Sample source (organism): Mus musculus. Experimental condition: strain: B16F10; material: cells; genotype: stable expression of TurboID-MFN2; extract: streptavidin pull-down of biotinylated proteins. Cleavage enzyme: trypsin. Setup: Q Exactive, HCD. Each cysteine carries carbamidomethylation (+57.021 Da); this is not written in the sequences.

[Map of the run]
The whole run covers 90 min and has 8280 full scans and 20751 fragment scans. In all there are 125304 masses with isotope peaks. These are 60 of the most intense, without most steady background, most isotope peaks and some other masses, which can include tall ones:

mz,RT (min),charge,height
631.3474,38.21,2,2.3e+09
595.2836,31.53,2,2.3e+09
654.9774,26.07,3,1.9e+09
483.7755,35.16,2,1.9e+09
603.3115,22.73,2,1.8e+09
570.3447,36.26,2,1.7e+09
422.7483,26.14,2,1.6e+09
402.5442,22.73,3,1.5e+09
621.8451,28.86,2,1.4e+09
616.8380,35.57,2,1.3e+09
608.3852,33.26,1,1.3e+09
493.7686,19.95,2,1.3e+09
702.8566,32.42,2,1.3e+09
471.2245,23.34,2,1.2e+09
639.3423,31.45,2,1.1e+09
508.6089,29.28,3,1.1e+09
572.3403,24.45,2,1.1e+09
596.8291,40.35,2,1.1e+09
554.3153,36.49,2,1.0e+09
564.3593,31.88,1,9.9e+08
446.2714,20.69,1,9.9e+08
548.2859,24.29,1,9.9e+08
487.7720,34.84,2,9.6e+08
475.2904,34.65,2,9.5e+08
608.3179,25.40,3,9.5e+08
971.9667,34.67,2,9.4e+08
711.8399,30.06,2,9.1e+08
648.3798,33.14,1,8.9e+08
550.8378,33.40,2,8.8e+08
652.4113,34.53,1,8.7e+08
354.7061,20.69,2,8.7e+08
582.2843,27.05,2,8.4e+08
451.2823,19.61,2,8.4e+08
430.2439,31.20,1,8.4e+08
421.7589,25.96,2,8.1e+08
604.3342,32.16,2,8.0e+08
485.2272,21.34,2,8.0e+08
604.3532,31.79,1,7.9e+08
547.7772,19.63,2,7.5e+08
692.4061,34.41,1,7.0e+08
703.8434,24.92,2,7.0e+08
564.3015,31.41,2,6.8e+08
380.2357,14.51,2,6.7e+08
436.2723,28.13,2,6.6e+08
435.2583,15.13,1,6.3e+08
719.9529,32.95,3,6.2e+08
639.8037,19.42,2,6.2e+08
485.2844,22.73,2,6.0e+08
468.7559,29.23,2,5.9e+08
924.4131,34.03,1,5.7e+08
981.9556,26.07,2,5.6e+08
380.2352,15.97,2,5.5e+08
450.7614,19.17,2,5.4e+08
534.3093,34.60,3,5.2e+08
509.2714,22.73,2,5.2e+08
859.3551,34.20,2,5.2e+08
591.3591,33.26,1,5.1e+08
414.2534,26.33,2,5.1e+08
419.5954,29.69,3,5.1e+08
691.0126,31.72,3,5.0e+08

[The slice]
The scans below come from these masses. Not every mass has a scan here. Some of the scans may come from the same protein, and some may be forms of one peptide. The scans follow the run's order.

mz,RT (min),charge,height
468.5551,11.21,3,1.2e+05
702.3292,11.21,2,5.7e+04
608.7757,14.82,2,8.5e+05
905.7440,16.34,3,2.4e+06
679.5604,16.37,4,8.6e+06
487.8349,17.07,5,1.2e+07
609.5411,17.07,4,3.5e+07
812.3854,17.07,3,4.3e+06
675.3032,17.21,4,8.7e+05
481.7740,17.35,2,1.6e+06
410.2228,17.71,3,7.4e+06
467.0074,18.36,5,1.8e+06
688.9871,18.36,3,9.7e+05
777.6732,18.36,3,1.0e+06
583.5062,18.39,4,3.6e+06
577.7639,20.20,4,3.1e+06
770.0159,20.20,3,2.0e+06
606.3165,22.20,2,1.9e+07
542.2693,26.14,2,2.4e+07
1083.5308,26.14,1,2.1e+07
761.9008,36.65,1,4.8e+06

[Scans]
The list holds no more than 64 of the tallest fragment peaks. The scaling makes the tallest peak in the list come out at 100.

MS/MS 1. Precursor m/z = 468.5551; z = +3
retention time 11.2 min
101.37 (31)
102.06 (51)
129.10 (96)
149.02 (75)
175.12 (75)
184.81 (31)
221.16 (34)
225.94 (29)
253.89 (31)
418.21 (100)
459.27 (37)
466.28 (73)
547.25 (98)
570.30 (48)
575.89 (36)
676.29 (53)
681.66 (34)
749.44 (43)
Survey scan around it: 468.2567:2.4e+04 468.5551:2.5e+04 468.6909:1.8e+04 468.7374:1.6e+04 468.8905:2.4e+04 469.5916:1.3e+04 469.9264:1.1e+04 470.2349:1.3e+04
Suggested sequence: KAQGGQASEEGADR
Certainty: 0.90
Protein: Cell growth-regulating nucleolar protein (Lyar, Q08288)
What each peak is: 418.21 (y4) | 547.25 (y5) | 175.12 (y1) | 676.29 (y6) | 102.06 (imm E) | 570.30 (b6)

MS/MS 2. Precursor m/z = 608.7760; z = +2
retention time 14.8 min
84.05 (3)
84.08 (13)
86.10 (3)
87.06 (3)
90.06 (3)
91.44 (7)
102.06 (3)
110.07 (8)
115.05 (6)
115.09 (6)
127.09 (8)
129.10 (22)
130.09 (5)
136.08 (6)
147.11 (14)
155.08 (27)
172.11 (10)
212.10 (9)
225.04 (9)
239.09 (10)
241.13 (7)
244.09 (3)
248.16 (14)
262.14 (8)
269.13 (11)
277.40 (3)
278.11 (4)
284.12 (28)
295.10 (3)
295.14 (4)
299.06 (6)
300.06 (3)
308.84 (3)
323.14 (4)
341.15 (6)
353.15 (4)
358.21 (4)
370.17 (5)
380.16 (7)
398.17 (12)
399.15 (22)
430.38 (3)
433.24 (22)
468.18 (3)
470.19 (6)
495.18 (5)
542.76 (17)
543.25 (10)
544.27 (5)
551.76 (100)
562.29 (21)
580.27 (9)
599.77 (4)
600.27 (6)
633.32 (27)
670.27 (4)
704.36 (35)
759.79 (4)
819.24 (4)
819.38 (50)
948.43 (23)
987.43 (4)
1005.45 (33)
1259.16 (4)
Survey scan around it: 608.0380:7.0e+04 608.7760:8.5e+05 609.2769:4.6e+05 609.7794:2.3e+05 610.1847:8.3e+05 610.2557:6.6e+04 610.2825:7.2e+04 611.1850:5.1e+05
Suggested sequence: GGPGEDAAEGQTK
Certainty: 0.99
Protein: Cell growth-regulating nucleolar protein (Lyar, Q08288)
What each peak is: 551.76 (y11²⁺) | 819.38 (y8) | 704.36 (y7) | 1005.45 (y10) | 284.12 (int(PGE)) | 155.08 (int(GP)) | 633.32 (y6) | 948.43 (y9) | 433.24 (y4) | 129.10 (y1-H2O) | 399.15 (int(PGED)) | 562.29 (y5) | 542.76 (y11-H2O²⁺) | 147.11 (y1) | 248.16 (y2) | 84.08 (imm K-NH3) | 398.17 (b5) | 269.13 (b4) | 543.25 (y11-NH3²⁺) | 212.10 (b3) | 580.27 (y12²⁺) | 127.09 (int(GP-CO)) | 241.13 (a4) | 380.16 (b5-H2O) | 600.27 (parent-NH3²⁺) | 341.15 (int(GPGE)) | 115.05 (b2) | 470.19 (int(PGEDA)) | 544.27 (y5-H2O) | 495.18 (b6-H2O) | 130.09 (y1-NH3) | 370.17 (a5) | 599.77 (parent-H2O²⁺) | 987.43 (y10-H2O) | 358.21 (y3-H2O) | 102.06 (imm E) | 87.06 (a2) | 84.05 (imm E-H2O)

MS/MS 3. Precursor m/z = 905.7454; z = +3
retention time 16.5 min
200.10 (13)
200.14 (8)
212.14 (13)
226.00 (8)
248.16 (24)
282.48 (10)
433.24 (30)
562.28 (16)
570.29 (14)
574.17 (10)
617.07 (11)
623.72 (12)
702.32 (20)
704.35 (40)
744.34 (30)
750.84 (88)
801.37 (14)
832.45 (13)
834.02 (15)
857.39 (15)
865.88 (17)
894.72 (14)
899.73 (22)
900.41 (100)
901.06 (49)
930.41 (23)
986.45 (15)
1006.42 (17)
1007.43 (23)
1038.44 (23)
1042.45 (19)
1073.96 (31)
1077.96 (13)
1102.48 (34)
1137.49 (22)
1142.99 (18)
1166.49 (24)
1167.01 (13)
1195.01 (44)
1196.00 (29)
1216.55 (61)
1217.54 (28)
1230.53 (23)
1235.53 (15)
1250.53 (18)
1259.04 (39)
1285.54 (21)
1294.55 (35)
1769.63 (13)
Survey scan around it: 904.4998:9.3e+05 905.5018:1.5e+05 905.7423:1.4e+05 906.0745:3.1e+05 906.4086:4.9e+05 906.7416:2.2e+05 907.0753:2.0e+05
Against scan 2, the neutral mass is about 1498.68 Da heavier. The peaks in common include that scan's y2, y4, y5 and y7.
Suggested sequence: KAQGGQASEEGADRNGGPGEDAAEGQTK
Certainty: 0.90
Protein: Cell growth-regulating nucleolar protein (Lyar, Q08288)
What each peak is: 1216.55 (y13) | 704.35 (y7) | 1102.48 (y11) | 433.24 (y4) | 248.16 (y2) | 930.41 (y9-H2O) | 1137.49 (y23²⁺) | 899.73 (parent-H2O³⁺) | 1285.54 (y27-NH3²⁺) | 1006.42 (b21²⁺) | 562.28 (y5) | 986.45 (b10) | 570.29 (b6) | 200.14 (b2)

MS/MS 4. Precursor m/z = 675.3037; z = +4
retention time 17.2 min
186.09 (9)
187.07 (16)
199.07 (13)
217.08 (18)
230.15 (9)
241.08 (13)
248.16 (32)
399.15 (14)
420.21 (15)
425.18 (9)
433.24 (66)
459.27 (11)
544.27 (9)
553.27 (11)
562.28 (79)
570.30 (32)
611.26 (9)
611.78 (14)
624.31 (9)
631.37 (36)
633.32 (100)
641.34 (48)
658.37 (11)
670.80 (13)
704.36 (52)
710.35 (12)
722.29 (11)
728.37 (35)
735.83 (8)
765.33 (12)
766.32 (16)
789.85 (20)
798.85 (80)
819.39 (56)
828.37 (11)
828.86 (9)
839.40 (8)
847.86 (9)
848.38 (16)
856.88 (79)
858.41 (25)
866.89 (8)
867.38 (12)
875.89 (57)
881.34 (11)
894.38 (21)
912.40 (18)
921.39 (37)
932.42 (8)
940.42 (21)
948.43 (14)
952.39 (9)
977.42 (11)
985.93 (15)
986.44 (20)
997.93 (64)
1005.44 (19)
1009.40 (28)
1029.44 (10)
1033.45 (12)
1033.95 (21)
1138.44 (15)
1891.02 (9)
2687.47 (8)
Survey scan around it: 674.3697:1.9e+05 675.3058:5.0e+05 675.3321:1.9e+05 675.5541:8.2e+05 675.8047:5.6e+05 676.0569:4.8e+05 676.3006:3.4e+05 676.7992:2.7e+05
Relative to scan 3, the neutral mass is about 17.03 Da lighter. Shared peaks include scan 3's b6, b10, y2, y4, y5 and y7. Moved by the same mass, divided by the ion's charge: that scan's b21²⁺ to 997.93.
Suggested sequence: KAQGGQASEEGADRN(-nh3)GGPGEDAAEGQTK
Certainty: 0.65
Protein: Cell growth-regulating nucleolar protein (Lyar, Q08288), if the peptide is right
What each peak is: 633.32 (y6) | 798.85 (b17²⁺) | 856.88 (y18²⁺) | 562.28 (y5) | 433.24 (y4) | 997.93 (b21²⁺) | 875.89 (b19²⁺) | 819.39 (y8) | 704.36 (y7) | 641.34 (b7) | 921.39 (y19²⁺) | 728.37 (b8) | 570.30 (b6) | 248.16 (y2) | 940.42 (b20²⁺) | 1033.95 (b22²⁺ 13C) | 986.44 (b10) | 789.85 (b17-H2O²⁺) | 1005.44 (y10) | 912.40 (y19-H2O²⁺) | 217.08 (int(SE)) | 848.38 (y18-NH3²⁺) | 187.07 (int(EG)) | 420.21 (b9-H2O²⁺) | 985.93 (y20²⁺) | 399.15 (int(PGED)) | 948.43 (y9) | 199.07 (int(SE-H2O)) | 670.80 (parent-H2O⁴⁺) | 1033.45 (b22²⁺) | 710.35 (b8-H2O) | 867.38 (b19-NH3²⁺) | 553.27 (b6-NH3) | 828.37 (y17²⁺) | 977.42 (y20-NH3²⁺) | 1029.44 (y21²⁺) | 847.86 (y18-H2O²⁺) | 230.15 (y2-H2O) | 624.31 (b7-NH3) | 186.09 (int(QG)) | 544.27 (y5-H2O) | 866.89 (b19-H2O²⁺) | 839.40 (b9-H2O)

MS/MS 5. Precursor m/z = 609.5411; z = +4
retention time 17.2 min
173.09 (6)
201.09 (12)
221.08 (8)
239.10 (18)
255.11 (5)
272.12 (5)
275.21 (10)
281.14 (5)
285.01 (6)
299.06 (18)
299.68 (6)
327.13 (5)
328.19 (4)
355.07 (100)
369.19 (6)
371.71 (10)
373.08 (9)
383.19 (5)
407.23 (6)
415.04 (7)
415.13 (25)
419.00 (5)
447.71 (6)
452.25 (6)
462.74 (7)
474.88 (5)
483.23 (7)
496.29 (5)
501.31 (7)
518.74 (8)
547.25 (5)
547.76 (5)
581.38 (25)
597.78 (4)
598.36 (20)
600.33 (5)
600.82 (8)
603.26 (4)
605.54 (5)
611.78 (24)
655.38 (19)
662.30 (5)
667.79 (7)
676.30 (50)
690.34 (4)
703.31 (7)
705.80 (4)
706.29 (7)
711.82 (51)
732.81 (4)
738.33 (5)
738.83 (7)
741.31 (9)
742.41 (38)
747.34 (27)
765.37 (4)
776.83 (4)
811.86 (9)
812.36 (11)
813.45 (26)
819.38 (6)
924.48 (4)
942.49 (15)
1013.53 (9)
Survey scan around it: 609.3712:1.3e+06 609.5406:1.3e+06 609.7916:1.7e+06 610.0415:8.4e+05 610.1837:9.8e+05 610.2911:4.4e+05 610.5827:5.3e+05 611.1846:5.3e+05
Suggested sequence: KNQEAGHEAAGEEAAEASGPPEKK
Certainty: 0.99
Protein: Cell growth-regulating nucleolar protein (Lyar, Q08288)
What each peak is: 711.82 (b14²⁺) | 676.30 (b13²⁺) | 742.41 (y7) | 747.34 (b15²⁺) | 813.45 (y8) | 611.78 (b12²⁺) | 598.36 (y5) | 655.38 (y6) | 942.49 (y9) | 201.09 (int(EA)) | 812.36 (b16²⁺ 13C) | 275.21 (y2) | 371.71 (y7²⁺) | 811.86 (b16²⁺) | 1013.53 (y10) | 518.74 (b10²⁺) | 703.31 (b14-NH3²⁺) | 501.31 (y4) | 483.23 (b9²⁺) | 667.79 (b13-NH3²⁺) | 738.83 (b15-NH3²⁺) | 462.74 (y9-H2O²⁺) | 173.09 (int(EA-CO)) | 452.25 (int(PPEK)) | 407.23 (y8²⁺) | 447.71 (b8²⁺) | 299.68 (y5²⁺) | 272.12 (int(EAA)) | 547.76 (b11²⁺ 13C) | 383.19 (b7²⁺) | 547.25 (b11²⁺) | 738.33 (b15-H2O²⁺) | 474.88 (b14³⁺) | 765.37 (b7) | 328.19 (y6²⁺) | 924.48 (y9-H2O) | 603.26 (b12-NH3²⁺)

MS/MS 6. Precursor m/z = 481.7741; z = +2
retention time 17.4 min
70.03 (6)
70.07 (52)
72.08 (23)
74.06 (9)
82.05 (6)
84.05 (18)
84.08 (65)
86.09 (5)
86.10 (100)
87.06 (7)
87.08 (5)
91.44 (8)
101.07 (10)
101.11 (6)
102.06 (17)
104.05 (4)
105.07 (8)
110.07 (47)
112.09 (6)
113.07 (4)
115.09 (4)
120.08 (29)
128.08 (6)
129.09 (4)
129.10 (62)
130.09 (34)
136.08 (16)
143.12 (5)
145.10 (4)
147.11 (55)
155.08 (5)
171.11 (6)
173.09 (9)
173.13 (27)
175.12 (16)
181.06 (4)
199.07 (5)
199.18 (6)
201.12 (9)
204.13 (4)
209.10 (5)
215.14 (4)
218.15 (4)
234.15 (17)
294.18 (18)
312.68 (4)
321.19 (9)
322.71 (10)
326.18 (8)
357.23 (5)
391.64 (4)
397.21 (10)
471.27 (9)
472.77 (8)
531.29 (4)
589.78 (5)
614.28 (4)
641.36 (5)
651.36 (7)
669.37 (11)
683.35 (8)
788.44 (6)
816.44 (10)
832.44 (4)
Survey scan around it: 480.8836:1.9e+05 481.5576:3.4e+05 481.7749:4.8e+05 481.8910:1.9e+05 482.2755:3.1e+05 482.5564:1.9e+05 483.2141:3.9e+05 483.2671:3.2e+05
Suggested sequence: ISRNPTFK
Certainty: 0.95
Protein: Cell growth-regulating nucleolar protein (Lyar, Q08288)
What each peak is: 86.10 (imm L/I) | 84.08 (imm K-NH3) | 129.10 (y1-H2O) | 147.11 (y1) | 70.07 (imm P) | 130.09 (y1-NH3) | 120.08 (imm F) | 173.13 (a2) | 294.18 (y2) | 669.37 (b6) | 816.44 (b7) | 471.27 (b4) | 201.12 (b2) | 74.06 (imm T) | 326.18 (b6-H2O²⁺) | 472.77 (parent-H2O²⁺) | 87.06 (imm N) | 651.36 (b6-H2O) | 101.11 (imm K) | 788.44 (a7) | 112.09 (imm R-NH3) | 357.23 (b3) | 832.44 (y7-NH3)

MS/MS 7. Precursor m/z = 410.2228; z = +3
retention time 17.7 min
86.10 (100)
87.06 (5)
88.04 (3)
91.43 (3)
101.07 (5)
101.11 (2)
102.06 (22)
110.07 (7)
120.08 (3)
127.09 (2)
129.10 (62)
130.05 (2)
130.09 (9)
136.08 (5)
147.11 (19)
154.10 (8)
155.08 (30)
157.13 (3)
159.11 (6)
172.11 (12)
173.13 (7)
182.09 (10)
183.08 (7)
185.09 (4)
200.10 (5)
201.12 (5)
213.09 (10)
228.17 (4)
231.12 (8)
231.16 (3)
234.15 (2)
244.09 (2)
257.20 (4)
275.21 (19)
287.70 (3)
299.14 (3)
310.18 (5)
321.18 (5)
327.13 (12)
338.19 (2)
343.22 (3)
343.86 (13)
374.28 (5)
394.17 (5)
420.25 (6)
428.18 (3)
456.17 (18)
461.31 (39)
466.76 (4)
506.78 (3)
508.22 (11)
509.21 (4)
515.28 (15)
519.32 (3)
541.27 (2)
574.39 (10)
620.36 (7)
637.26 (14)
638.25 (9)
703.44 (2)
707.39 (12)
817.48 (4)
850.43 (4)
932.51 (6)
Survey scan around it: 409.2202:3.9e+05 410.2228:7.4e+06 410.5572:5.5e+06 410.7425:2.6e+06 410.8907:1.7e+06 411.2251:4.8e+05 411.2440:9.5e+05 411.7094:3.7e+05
Suggested sequence: QAPDNEISVKK
Certainty: 0.99
Protein: Cell growth-regulating nucleolar protein (Lyar, Q08288)
What each peak is: 86.10 (imm L/I) | 129.10 (y1-H2O) | 461.31 (y4) | 102.06 (imm E) | 275.21 (y2) | 147.11 (y1) | 456.17 (int(PDNE)) | 515.28 (y9²⁺) | 637.26 (b6-H2O) | 343.86 (y9³⁺) | 172.11 (a2) | 327.13 (int(PDN)) | 508.22 (b5-H2O) | 182.09 (b2-H2O) | 574.39 (y5) | 213.09 (int(PD)) | 130.09 (y1-NH3) | 183.08 (b2-NH3) | 932.51 (y8) | 200.10 (b2) | 394.17 (b4-H2O) | 87.06 (imm N) | 101.07 (a1) | 374.28 (y3) | 185.09 (int(PD-CO)) | 466.76 (y8²⁺) | 257.20 (y2-H2O) | 228.17 (int(VK)) | 817.48 (y7) | 231.16 (y4²⁺) | 88.04 (imm D) | 343.22 (y6-H2O²⁺) | 287.70 (y5²⁺) | 244.09 (int(NE)) | 703.44 (y6) | 101.11 (imm K)
Likely co-fragmented peptide: ISTVVSSK [z=2] - 201.12 (b2) | 234.15 (y2) | 321.18 (y3) | 420.25 (y4) | 519.32 (y5) | 620.36 (y6) | 707.39 (y7)

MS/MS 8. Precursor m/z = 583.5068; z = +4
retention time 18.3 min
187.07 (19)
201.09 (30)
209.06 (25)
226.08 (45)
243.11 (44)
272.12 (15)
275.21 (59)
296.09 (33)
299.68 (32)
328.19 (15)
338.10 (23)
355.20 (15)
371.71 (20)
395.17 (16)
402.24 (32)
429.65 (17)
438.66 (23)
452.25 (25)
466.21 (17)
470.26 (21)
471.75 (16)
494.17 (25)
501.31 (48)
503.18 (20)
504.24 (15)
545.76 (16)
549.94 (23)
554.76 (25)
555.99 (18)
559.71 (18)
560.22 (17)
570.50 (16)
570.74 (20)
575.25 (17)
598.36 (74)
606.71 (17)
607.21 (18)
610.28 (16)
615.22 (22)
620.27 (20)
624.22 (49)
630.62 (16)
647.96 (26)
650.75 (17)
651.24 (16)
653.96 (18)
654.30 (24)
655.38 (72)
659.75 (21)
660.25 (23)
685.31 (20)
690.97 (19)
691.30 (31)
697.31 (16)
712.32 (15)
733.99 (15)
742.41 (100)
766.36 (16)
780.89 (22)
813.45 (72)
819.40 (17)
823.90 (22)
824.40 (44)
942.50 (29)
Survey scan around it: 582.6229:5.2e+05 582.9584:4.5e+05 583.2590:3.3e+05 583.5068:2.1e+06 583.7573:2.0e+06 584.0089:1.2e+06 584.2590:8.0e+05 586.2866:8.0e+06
Relative to scan 5, this peptide measures about 104.14 Da lighter. The peaks in common include that scan's y5, y5²⁺, y6, y6²⁺, y7, y7²⁺, y8 and y9. Shifted by that mass, divided by the ion's charge: that scan's b14²⁺ to 659.75 (b13²⁺ here).
Suggested sequence: NQEAGHEAAGEEAAEASGPPEKK, carrying an aluminium ion in place of three protons (+23.958 Da) at an undetermined site
Certainty: 0.90
Protein: Cell growth-regulating nucleolar protein (Lyar, Q08288)
What each peak is: 742.41 (y7) | 598.36 (y5) | 655.38 (y6) | 813.45 (y8) | 275.21 (y2) | 501.31 (y4) | 226.08 (b2-NH3) | 243.11 (b2) | 299.68 (y5²⁺) | 201.09 (int(EA)) | 942.50 (y9) | 452.25 (int(PPEK)) | 654.30 (y20³⁺ 13C) | 660.25 (b13²⁺ 13C) | 615.22 (b12-H2O²⁺) | 659.75 (b13²⁺) | 371.71 (y7²⁺) | 187.07 (int(GE)) | 653.96 (y20³⁺) | 650.75 (b13-H2O²⁺) | 471.75 (y9²⁺) | 610.28 (y12-H2O²⁺) | 395.17 (int(EAGH)) | 651.24 (b13-NH3²⁺) | 712.32 (y14²⁺) | 355.20 (int(PEK)) | 328.19 (y6²⁺) | 272.12 (int(EAA))

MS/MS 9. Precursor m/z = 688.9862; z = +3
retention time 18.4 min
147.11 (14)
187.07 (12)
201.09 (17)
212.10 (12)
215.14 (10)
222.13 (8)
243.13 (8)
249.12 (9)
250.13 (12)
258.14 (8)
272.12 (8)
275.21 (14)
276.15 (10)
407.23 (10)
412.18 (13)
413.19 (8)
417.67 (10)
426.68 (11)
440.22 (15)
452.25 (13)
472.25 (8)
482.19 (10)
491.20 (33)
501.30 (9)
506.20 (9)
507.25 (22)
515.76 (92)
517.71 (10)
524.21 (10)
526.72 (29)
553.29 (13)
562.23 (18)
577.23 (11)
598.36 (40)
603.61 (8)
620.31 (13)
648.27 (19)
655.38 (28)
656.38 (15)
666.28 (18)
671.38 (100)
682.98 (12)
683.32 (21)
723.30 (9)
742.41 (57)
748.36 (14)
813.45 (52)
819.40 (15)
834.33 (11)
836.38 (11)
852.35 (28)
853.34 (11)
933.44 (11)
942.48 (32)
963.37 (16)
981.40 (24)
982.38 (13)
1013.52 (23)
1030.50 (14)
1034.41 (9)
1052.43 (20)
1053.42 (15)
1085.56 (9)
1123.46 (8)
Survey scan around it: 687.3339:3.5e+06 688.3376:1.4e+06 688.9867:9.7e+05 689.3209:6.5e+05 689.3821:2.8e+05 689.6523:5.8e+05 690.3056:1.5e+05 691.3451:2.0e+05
Compared with scan 5, this peptide measures about 370.20 Da lighter. Shared peaks include scan 5's y4, y5, y6, y7, y8, y8²⁺, y9 and y10. Shifted by that mass, divided by the ion's charge: that scan's b12²⁺ to 426.68 (b9²⁺ here), b13²⁺ to 491.20 (b10²⁺ here), b14²⁺ to 526.72 (b11²⁺ here), b15²⁺ to 562.23 (b12²⁺ here).
Suggested sequence: EAGHEAAGEEAAEASGPPEKK
Certainty: 0.99
Protein: Cell growth-regulating nucleolar protein (Lyar, Q08288)
What each peak is: 742.41 (y7) | 813.45 (y8) | 598.36 (y5) | 491.20 (b10²⁺) | 942.48 (y9) | 526.72 (b11²⁺) | 852.35 (b9) | 655.38 (y6) | 981.40 (b10) | 1013.52 (y10) | 683.32 (parent-NH3³⁺) | 1052.43 (b11) | 648.27 (b7-H2O) | 666.28 (b7) | 562.23 (b12²⁺) | 201.09 (b2) | 963.37 (b10-H2O) | 275.21 (y2) | 147.11 (y1) | 452.25 (int(PPEK)) | 682.98 (parent-H2O³⁺) | 187.07 (int(GE)) | 577.23 (b6-H2O) | 426.68 (b9²⁺) | 834.33 (b9-H2O) | 524.21 (b5) | 407.23 (y8²⁺) | 417.67 (b9-H2O²⁺) | 482.19 (b10-H2O²⁺) | 517.71 (b11-H2O²⁺) | 723.30 (b8) | 1034.41 (b11-H2O) | 501.30 (y4) | 506.20 (b5-H2O) | 1123.46 (b12) | 272.12 (int(EAA)) | 258.14 (int(EK))

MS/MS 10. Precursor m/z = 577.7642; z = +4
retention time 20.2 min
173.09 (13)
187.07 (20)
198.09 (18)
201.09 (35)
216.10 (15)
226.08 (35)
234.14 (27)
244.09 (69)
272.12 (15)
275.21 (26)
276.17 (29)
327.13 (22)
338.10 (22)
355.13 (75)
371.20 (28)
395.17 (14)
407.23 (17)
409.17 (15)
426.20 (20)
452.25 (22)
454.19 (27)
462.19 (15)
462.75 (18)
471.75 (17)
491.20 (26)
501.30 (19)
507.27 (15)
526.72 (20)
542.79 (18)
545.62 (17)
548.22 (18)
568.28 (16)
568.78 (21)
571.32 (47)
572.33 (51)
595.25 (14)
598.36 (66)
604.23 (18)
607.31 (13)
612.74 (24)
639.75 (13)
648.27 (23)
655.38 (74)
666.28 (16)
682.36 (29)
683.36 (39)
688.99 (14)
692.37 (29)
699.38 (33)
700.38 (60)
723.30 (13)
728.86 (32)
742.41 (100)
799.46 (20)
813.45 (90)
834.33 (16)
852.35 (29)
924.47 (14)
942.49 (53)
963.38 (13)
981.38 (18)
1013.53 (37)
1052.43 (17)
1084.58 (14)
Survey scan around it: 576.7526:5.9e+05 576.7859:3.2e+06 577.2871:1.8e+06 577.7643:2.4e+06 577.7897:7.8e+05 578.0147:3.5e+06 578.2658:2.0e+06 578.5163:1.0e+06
Compared with scan 8, the neutral mass is about 22.97 Da lighter. Recurring here: scan 8's y2, y4, y5, y6, y7, y8, y9 and y9²⁺. Moved by the same mass, divided by the ion's charge: scan 8's b13²⁺ to 648.27.
Suggested sequence: N(deam)QEAGHEAAGEEAAEASGPPEKK
Certainty: 0.95
Protein: Cell growth-regulating nucleolar protein (Lyar, Q08288)
What each peak is: 742.41 (y7) | 813.45 (y8) | 355.13 (b3-H2O) | 655.38 (y6) | 244.09 (b2) | 598.36 (y5) | 942.49 (y9) | 1013.53 (y10) | 201.09 (int(EA)) | 226.08 (b2-H2O) | 275.21 (y2) | 612.74 (b12²⁺) | 648.27 (b13²⁺) | 452.25 (int(PPEK)) | 187.07 (int(GE)) | 501.30 (y4) | 604.23 (b12-NH3²⁺) | 462.75 (y9-H2O²⁺) | 548.22 (b11²⁺) | 542.79 (y11²⁺) | 471.75 (y9²⁺) | 407.23 (y8²⁺) | 216.10 (a2) | 507.27 (y10²⁺) | 272.12 (int(EAA)) | 688.99 (y21³⁺) | 395.17 (int(EAGH)) | 924.47 (y9-H2O) | 607.31 (y12²⁺) | 173.09 (int(EA-CO)) | 639.75 (b13-NH3²⁺)

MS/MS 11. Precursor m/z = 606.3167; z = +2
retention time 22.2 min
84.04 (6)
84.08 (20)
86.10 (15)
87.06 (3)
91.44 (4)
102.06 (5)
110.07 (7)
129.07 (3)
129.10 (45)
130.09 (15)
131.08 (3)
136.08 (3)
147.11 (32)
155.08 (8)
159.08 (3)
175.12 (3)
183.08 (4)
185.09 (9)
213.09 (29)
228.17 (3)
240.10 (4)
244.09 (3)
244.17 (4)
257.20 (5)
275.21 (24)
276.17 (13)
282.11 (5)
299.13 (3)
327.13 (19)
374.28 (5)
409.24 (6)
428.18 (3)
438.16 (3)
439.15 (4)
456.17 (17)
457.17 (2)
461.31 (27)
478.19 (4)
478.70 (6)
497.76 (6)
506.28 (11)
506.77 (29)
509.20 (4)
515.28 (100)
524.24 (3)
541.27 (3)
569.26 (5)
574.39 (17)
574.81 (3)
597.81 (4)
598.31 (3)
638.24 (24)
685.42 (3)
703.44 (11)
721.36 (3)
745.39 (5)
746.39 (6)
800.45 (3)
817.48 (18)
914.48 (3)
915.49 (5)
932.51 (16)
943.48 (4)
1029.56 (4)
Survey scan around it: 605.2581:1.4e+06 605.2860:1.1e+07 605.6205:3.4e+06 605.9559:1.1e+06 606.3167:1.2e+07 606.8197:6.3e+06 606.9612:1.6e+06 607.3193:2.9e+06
Relative to scan 7, this peptide measures about 17.03 Da lighter. Recurring here: that scan's y2, y3, y4, y5, y6, y7, y8 and y9²⁺. Moved by the same mass: that scan's b2 to 183.08.
Suggested sequence: (pyro)-QAPDNEISVKK
Certainty: 0.99
Protein: Cell growth-regulating nucleolar protein (Lyar, Q08288)
What each peak is: 515.28 (y9²⁺) | 129.10 (y1-H2O) | 147.11 (y1) | 213.09 (int(PD)) | 506.77 (y9-NH3²⁺) | 461.31 (y4) | 638.24 (b6) | 275.21 (y2) | 84.08 (imm K-NH3) | 327.13 (int(PDN)) | 817.48 (y7) | 574.39 (y5) | 456.17 (int(PDNE)) | 932.51 (y8) | 86.10 (imm L/I) | 130.09 (y1-NH3) | 703.44 (y6) | 506.28 (y9-H2O²⁺) | 185.09 (int(PD-CO)) | 155.08 (a2) | 84.04 (a1) | 409.24 (y7²⁺) | 915.49 (y8-NH3) | 569.26 (int(PDNEI)) | 102.06 (imm E) | 374.28 (y3) | 257.20 (y2-H2O) | 509.20 (b5) | 183.08 (b2) | 1029.56 (y9) | 244.09 (int(NE)) | 685.42 (y6-H2O) | 228.17 (int(VK)) | 87.06 (imm N) | 800.45 (y7-NH3)

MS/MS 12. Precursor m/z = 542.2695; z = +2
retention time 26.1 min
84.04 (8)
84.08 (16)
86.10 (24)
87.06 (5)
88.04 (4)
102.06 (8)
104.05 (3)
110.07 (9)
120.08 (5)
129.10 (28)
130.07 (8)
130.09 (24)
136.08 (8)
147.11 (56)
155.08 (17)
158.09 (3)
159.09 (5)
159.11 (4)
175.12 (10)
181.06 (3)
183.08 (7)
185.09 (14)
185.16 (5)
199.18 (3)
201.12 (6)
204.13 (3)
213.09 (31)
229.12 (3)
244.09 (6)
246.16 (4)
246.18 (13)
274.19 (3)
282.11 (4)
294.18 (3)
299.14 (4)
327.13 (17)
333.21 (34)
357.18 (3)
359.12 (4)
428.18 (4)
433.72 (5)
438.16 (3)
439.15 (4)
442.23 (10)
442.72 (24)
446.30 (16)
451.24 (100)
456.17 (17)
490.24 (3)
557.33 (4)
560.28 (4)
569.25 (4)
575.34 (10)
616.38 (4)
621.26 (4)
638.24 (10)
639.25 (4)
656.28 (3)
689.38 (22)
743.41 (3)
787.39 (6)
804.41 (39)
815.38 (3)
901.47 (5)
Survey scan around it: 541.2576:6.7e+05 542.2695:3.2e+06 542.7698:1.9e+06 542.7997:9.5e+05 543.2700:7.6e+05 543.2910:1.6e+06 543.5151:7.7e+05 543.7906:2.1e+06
Compared with scan 11, the neutral mass is about 128.09 Da lighter. Recurring here: scan 11's b2, b6 and y1. Moved by the same mass: that scan's y3 to 246.18 (y2 here), y4 to 333.21 (y3 here), y5 to 446.30 (y4 here), y6 to 575.34 (y5 here), y7 to 689.38 (y6 here).
Suggested sequence: (pyro)-QAPDNEISVK
Certainty: 0.99
Protein: Cell growth-regulating nucleolar protein (Lyar, Q08288)
What each peak is: 451.24 (y8²⁺) | 147.11 (y1) | 804.41 (y7) | 333.21 (y3) | 213.09 (int(PD)) | 129.10 (y1-H2O) | 130.09 (y1-NH3) | 86.10 (imm L/I) | 442.72 (y8-NH3²⁺) | 689.38 (y6) | 327.13 (int(PDN)) | 155.08 (a2) | 456.17 (int(PDNE)) | 84.08 (imm K-NH3) | 446.30 (y4) | 185.09 (int(PD-CO)) | 246.18 (y2) | 638.24 (b6) | 442.23 (y8-H2O²⁺) | 575.34 (y5) | 84.04 (a1) | 102.06 (imm E) | 183.08 (b2) | 244.09 (int(NE)) | 787.39 (y7-NH3) | 201.12 (int(IS)) | 87.06 (imm N) | 901.47 (y8) | 359.12 (int(DNE)) | 569.25 (int(PDNEI)) | 88.04 (imm D) | 557.33 (y5-H2O)

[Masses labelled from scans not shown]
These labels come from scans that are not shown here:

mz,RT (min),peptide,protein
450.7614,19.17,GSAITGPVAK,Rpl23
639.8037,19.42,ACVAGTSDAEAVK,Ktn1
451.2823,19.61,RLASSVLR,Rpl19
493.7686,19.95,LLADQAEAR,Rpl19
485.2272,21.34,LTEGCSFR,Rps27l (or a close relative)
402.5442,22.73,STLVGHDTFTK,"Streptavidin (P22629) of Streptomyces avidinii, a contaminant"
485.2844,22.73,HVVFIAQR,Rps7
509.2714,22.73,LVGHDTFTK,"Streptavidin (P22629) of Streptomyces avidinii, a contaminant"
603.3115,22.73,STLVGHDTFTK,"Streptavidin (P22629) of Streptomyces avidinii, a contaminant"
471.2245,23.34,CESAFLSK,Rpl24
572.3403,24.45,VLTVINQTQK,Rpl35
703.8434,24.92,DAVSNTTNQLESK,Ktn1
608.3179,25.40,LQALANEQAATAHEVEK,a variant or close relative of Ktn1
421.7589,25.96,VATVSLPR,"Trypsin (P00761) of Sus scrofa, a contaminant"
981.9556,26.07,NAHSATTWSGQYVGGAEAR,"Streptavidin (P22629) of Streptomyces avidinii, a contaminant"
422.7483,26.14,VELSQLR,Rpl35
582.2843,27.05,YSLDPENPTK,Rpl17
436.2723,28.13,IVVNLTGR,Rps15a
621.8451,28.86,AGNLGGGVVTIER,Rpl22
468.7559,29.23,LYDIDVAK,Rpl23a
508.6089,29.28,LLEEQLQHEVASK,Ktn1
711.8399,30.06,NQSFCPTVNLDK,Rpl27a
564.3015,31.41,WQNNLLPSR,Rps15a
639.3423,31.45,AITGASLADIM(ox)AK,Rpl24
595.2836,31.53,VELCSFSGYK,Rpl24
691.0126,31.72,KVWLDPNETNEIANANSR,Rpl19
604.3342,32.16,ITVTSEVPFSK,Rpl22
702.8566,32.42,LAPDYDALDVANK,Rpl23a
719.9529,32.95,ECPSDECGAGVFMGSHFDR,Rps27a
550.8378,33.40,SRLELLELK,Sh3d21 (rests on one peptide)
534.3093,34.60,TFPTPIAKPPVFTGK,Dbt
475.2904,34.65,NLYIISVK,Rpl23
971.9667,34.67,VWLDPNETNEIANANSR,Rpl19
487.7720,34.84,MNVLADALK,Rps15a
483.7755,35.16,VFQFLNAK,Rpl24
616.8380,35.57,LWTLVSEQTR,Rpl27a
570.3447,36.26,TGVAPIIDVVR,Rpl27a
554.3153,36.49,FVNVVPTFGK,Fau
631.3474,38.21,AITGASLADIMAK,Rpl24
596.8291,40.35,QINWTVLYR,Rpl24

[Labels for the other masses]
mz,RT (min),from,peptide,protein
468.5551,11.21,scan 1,KAQGGQASEEGADR,Lyar
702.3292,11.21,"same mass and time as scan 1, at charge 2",KAQGGQASEEGADR,Lyar
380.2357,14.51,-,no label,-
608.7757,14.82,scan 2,GGPGEDAAEGQTK,Lyar
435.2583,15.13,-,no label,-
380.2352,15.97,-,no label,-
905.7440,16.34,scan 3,KAQGGQASEEGADRNGGPGEDAAEGQTK,Lyar
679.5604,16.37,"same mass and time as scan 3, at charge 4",KAQGGQASEEGADRNGGPGEDAAEGQTK,Lyar
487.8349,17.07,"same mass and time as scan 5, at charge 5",KNQEAGHEAAGEEAAEASGPPEKK,Lyar
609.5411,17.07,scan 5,KNQEAGHEAAGEEAAEASGPPEKK,Lyar
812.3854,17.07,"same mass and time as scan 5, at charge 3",KNQEAGHEAAGEEAAEASGPPEKK,Lyar
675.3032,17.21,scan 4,KAQGGQASEEGADRN(-nh3)GGPGEDAAEGQTK (uncertain),"Lyar, if the peptide is right"
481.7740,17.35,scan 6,ISRNPTFK,Lyar
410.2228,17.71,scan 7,QAPDNEISVKK,Lyar
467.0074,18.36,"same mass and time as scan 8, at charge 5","NQEAGHEAAGEEAAEASGPPEKK and an aluminium ion in place of three protons (+23.958 Da), position not fixed by the fragments",Lyar
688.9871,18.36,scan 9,EAGHEAAGEEAAEASGPPEKK,Lyar
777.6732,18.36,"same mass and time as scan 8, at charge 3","NQEAGHEAAGEEAAEASGPPEKK and an aluminium ion in place of three protons (+23.958 Da), position not fixed by the fragments",Lyar
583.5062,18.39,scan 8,NQEAGHEAAGEEAAEASGPPEKK with an aluminium ion in place of three protons (+23.958 Da); the site is not settled,Lyar
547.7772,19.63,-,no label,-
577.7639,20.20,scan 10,N(deam)QEAGHEAAGEEAAEASGPPEKK,Lyar
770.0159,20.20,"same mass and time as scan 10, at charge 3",N(deam)QEAGHEAAGEEAAEASGPPEKK,Lyar
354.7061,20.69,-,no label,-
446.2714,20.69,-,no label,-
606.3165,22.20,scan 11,(pyro)-QAPDNEISVKK,Lyar
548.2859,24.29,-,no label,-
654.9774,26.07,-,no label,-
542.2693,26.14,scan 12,(pyro)-QAPDNEISVK,Lyar
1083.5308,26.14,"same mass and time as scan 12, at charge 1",(pyro)-QAPDNEISVK,Lyar
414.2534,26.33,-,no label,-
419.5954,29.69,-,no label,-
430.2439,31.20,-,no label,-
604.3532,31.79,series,"likely an ethoxylated polymer, one of a series with steps of C2H4O",-
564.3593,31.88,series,"likely an ethoxylated polymer, one of a series with steps of C2H4O",-
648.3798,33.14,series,"likely an ethoxylated polymer, one of a series with steps of C2H4O",-
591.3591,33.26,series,"likely an ethoxylated polymer, one of a series with steps of C2H4O",-
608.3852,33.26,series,"likely an ethoxylated polymer, one of a series with steps of C2H4O",-
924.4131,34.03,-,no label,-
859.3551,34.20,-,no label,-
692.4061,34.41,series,"likely an ethoxylated polymer, one of a series with steps of C2H4O",-
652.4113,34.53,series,"likely an ethoxylated polymer, one of a series with steps of C2H4O",-
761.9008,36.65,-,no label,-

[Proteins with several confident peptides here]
- Scans 1, 2, 3, 5, 6, 7, 8, 9, 10, 11 and 12: 9 peptides of Cell growth-regulating nucleolar protein (Lyar, Q08288). These scans cover residues 222-273, 330-340 and 371-378 of its 388 residues. Scan 4 may belong here too.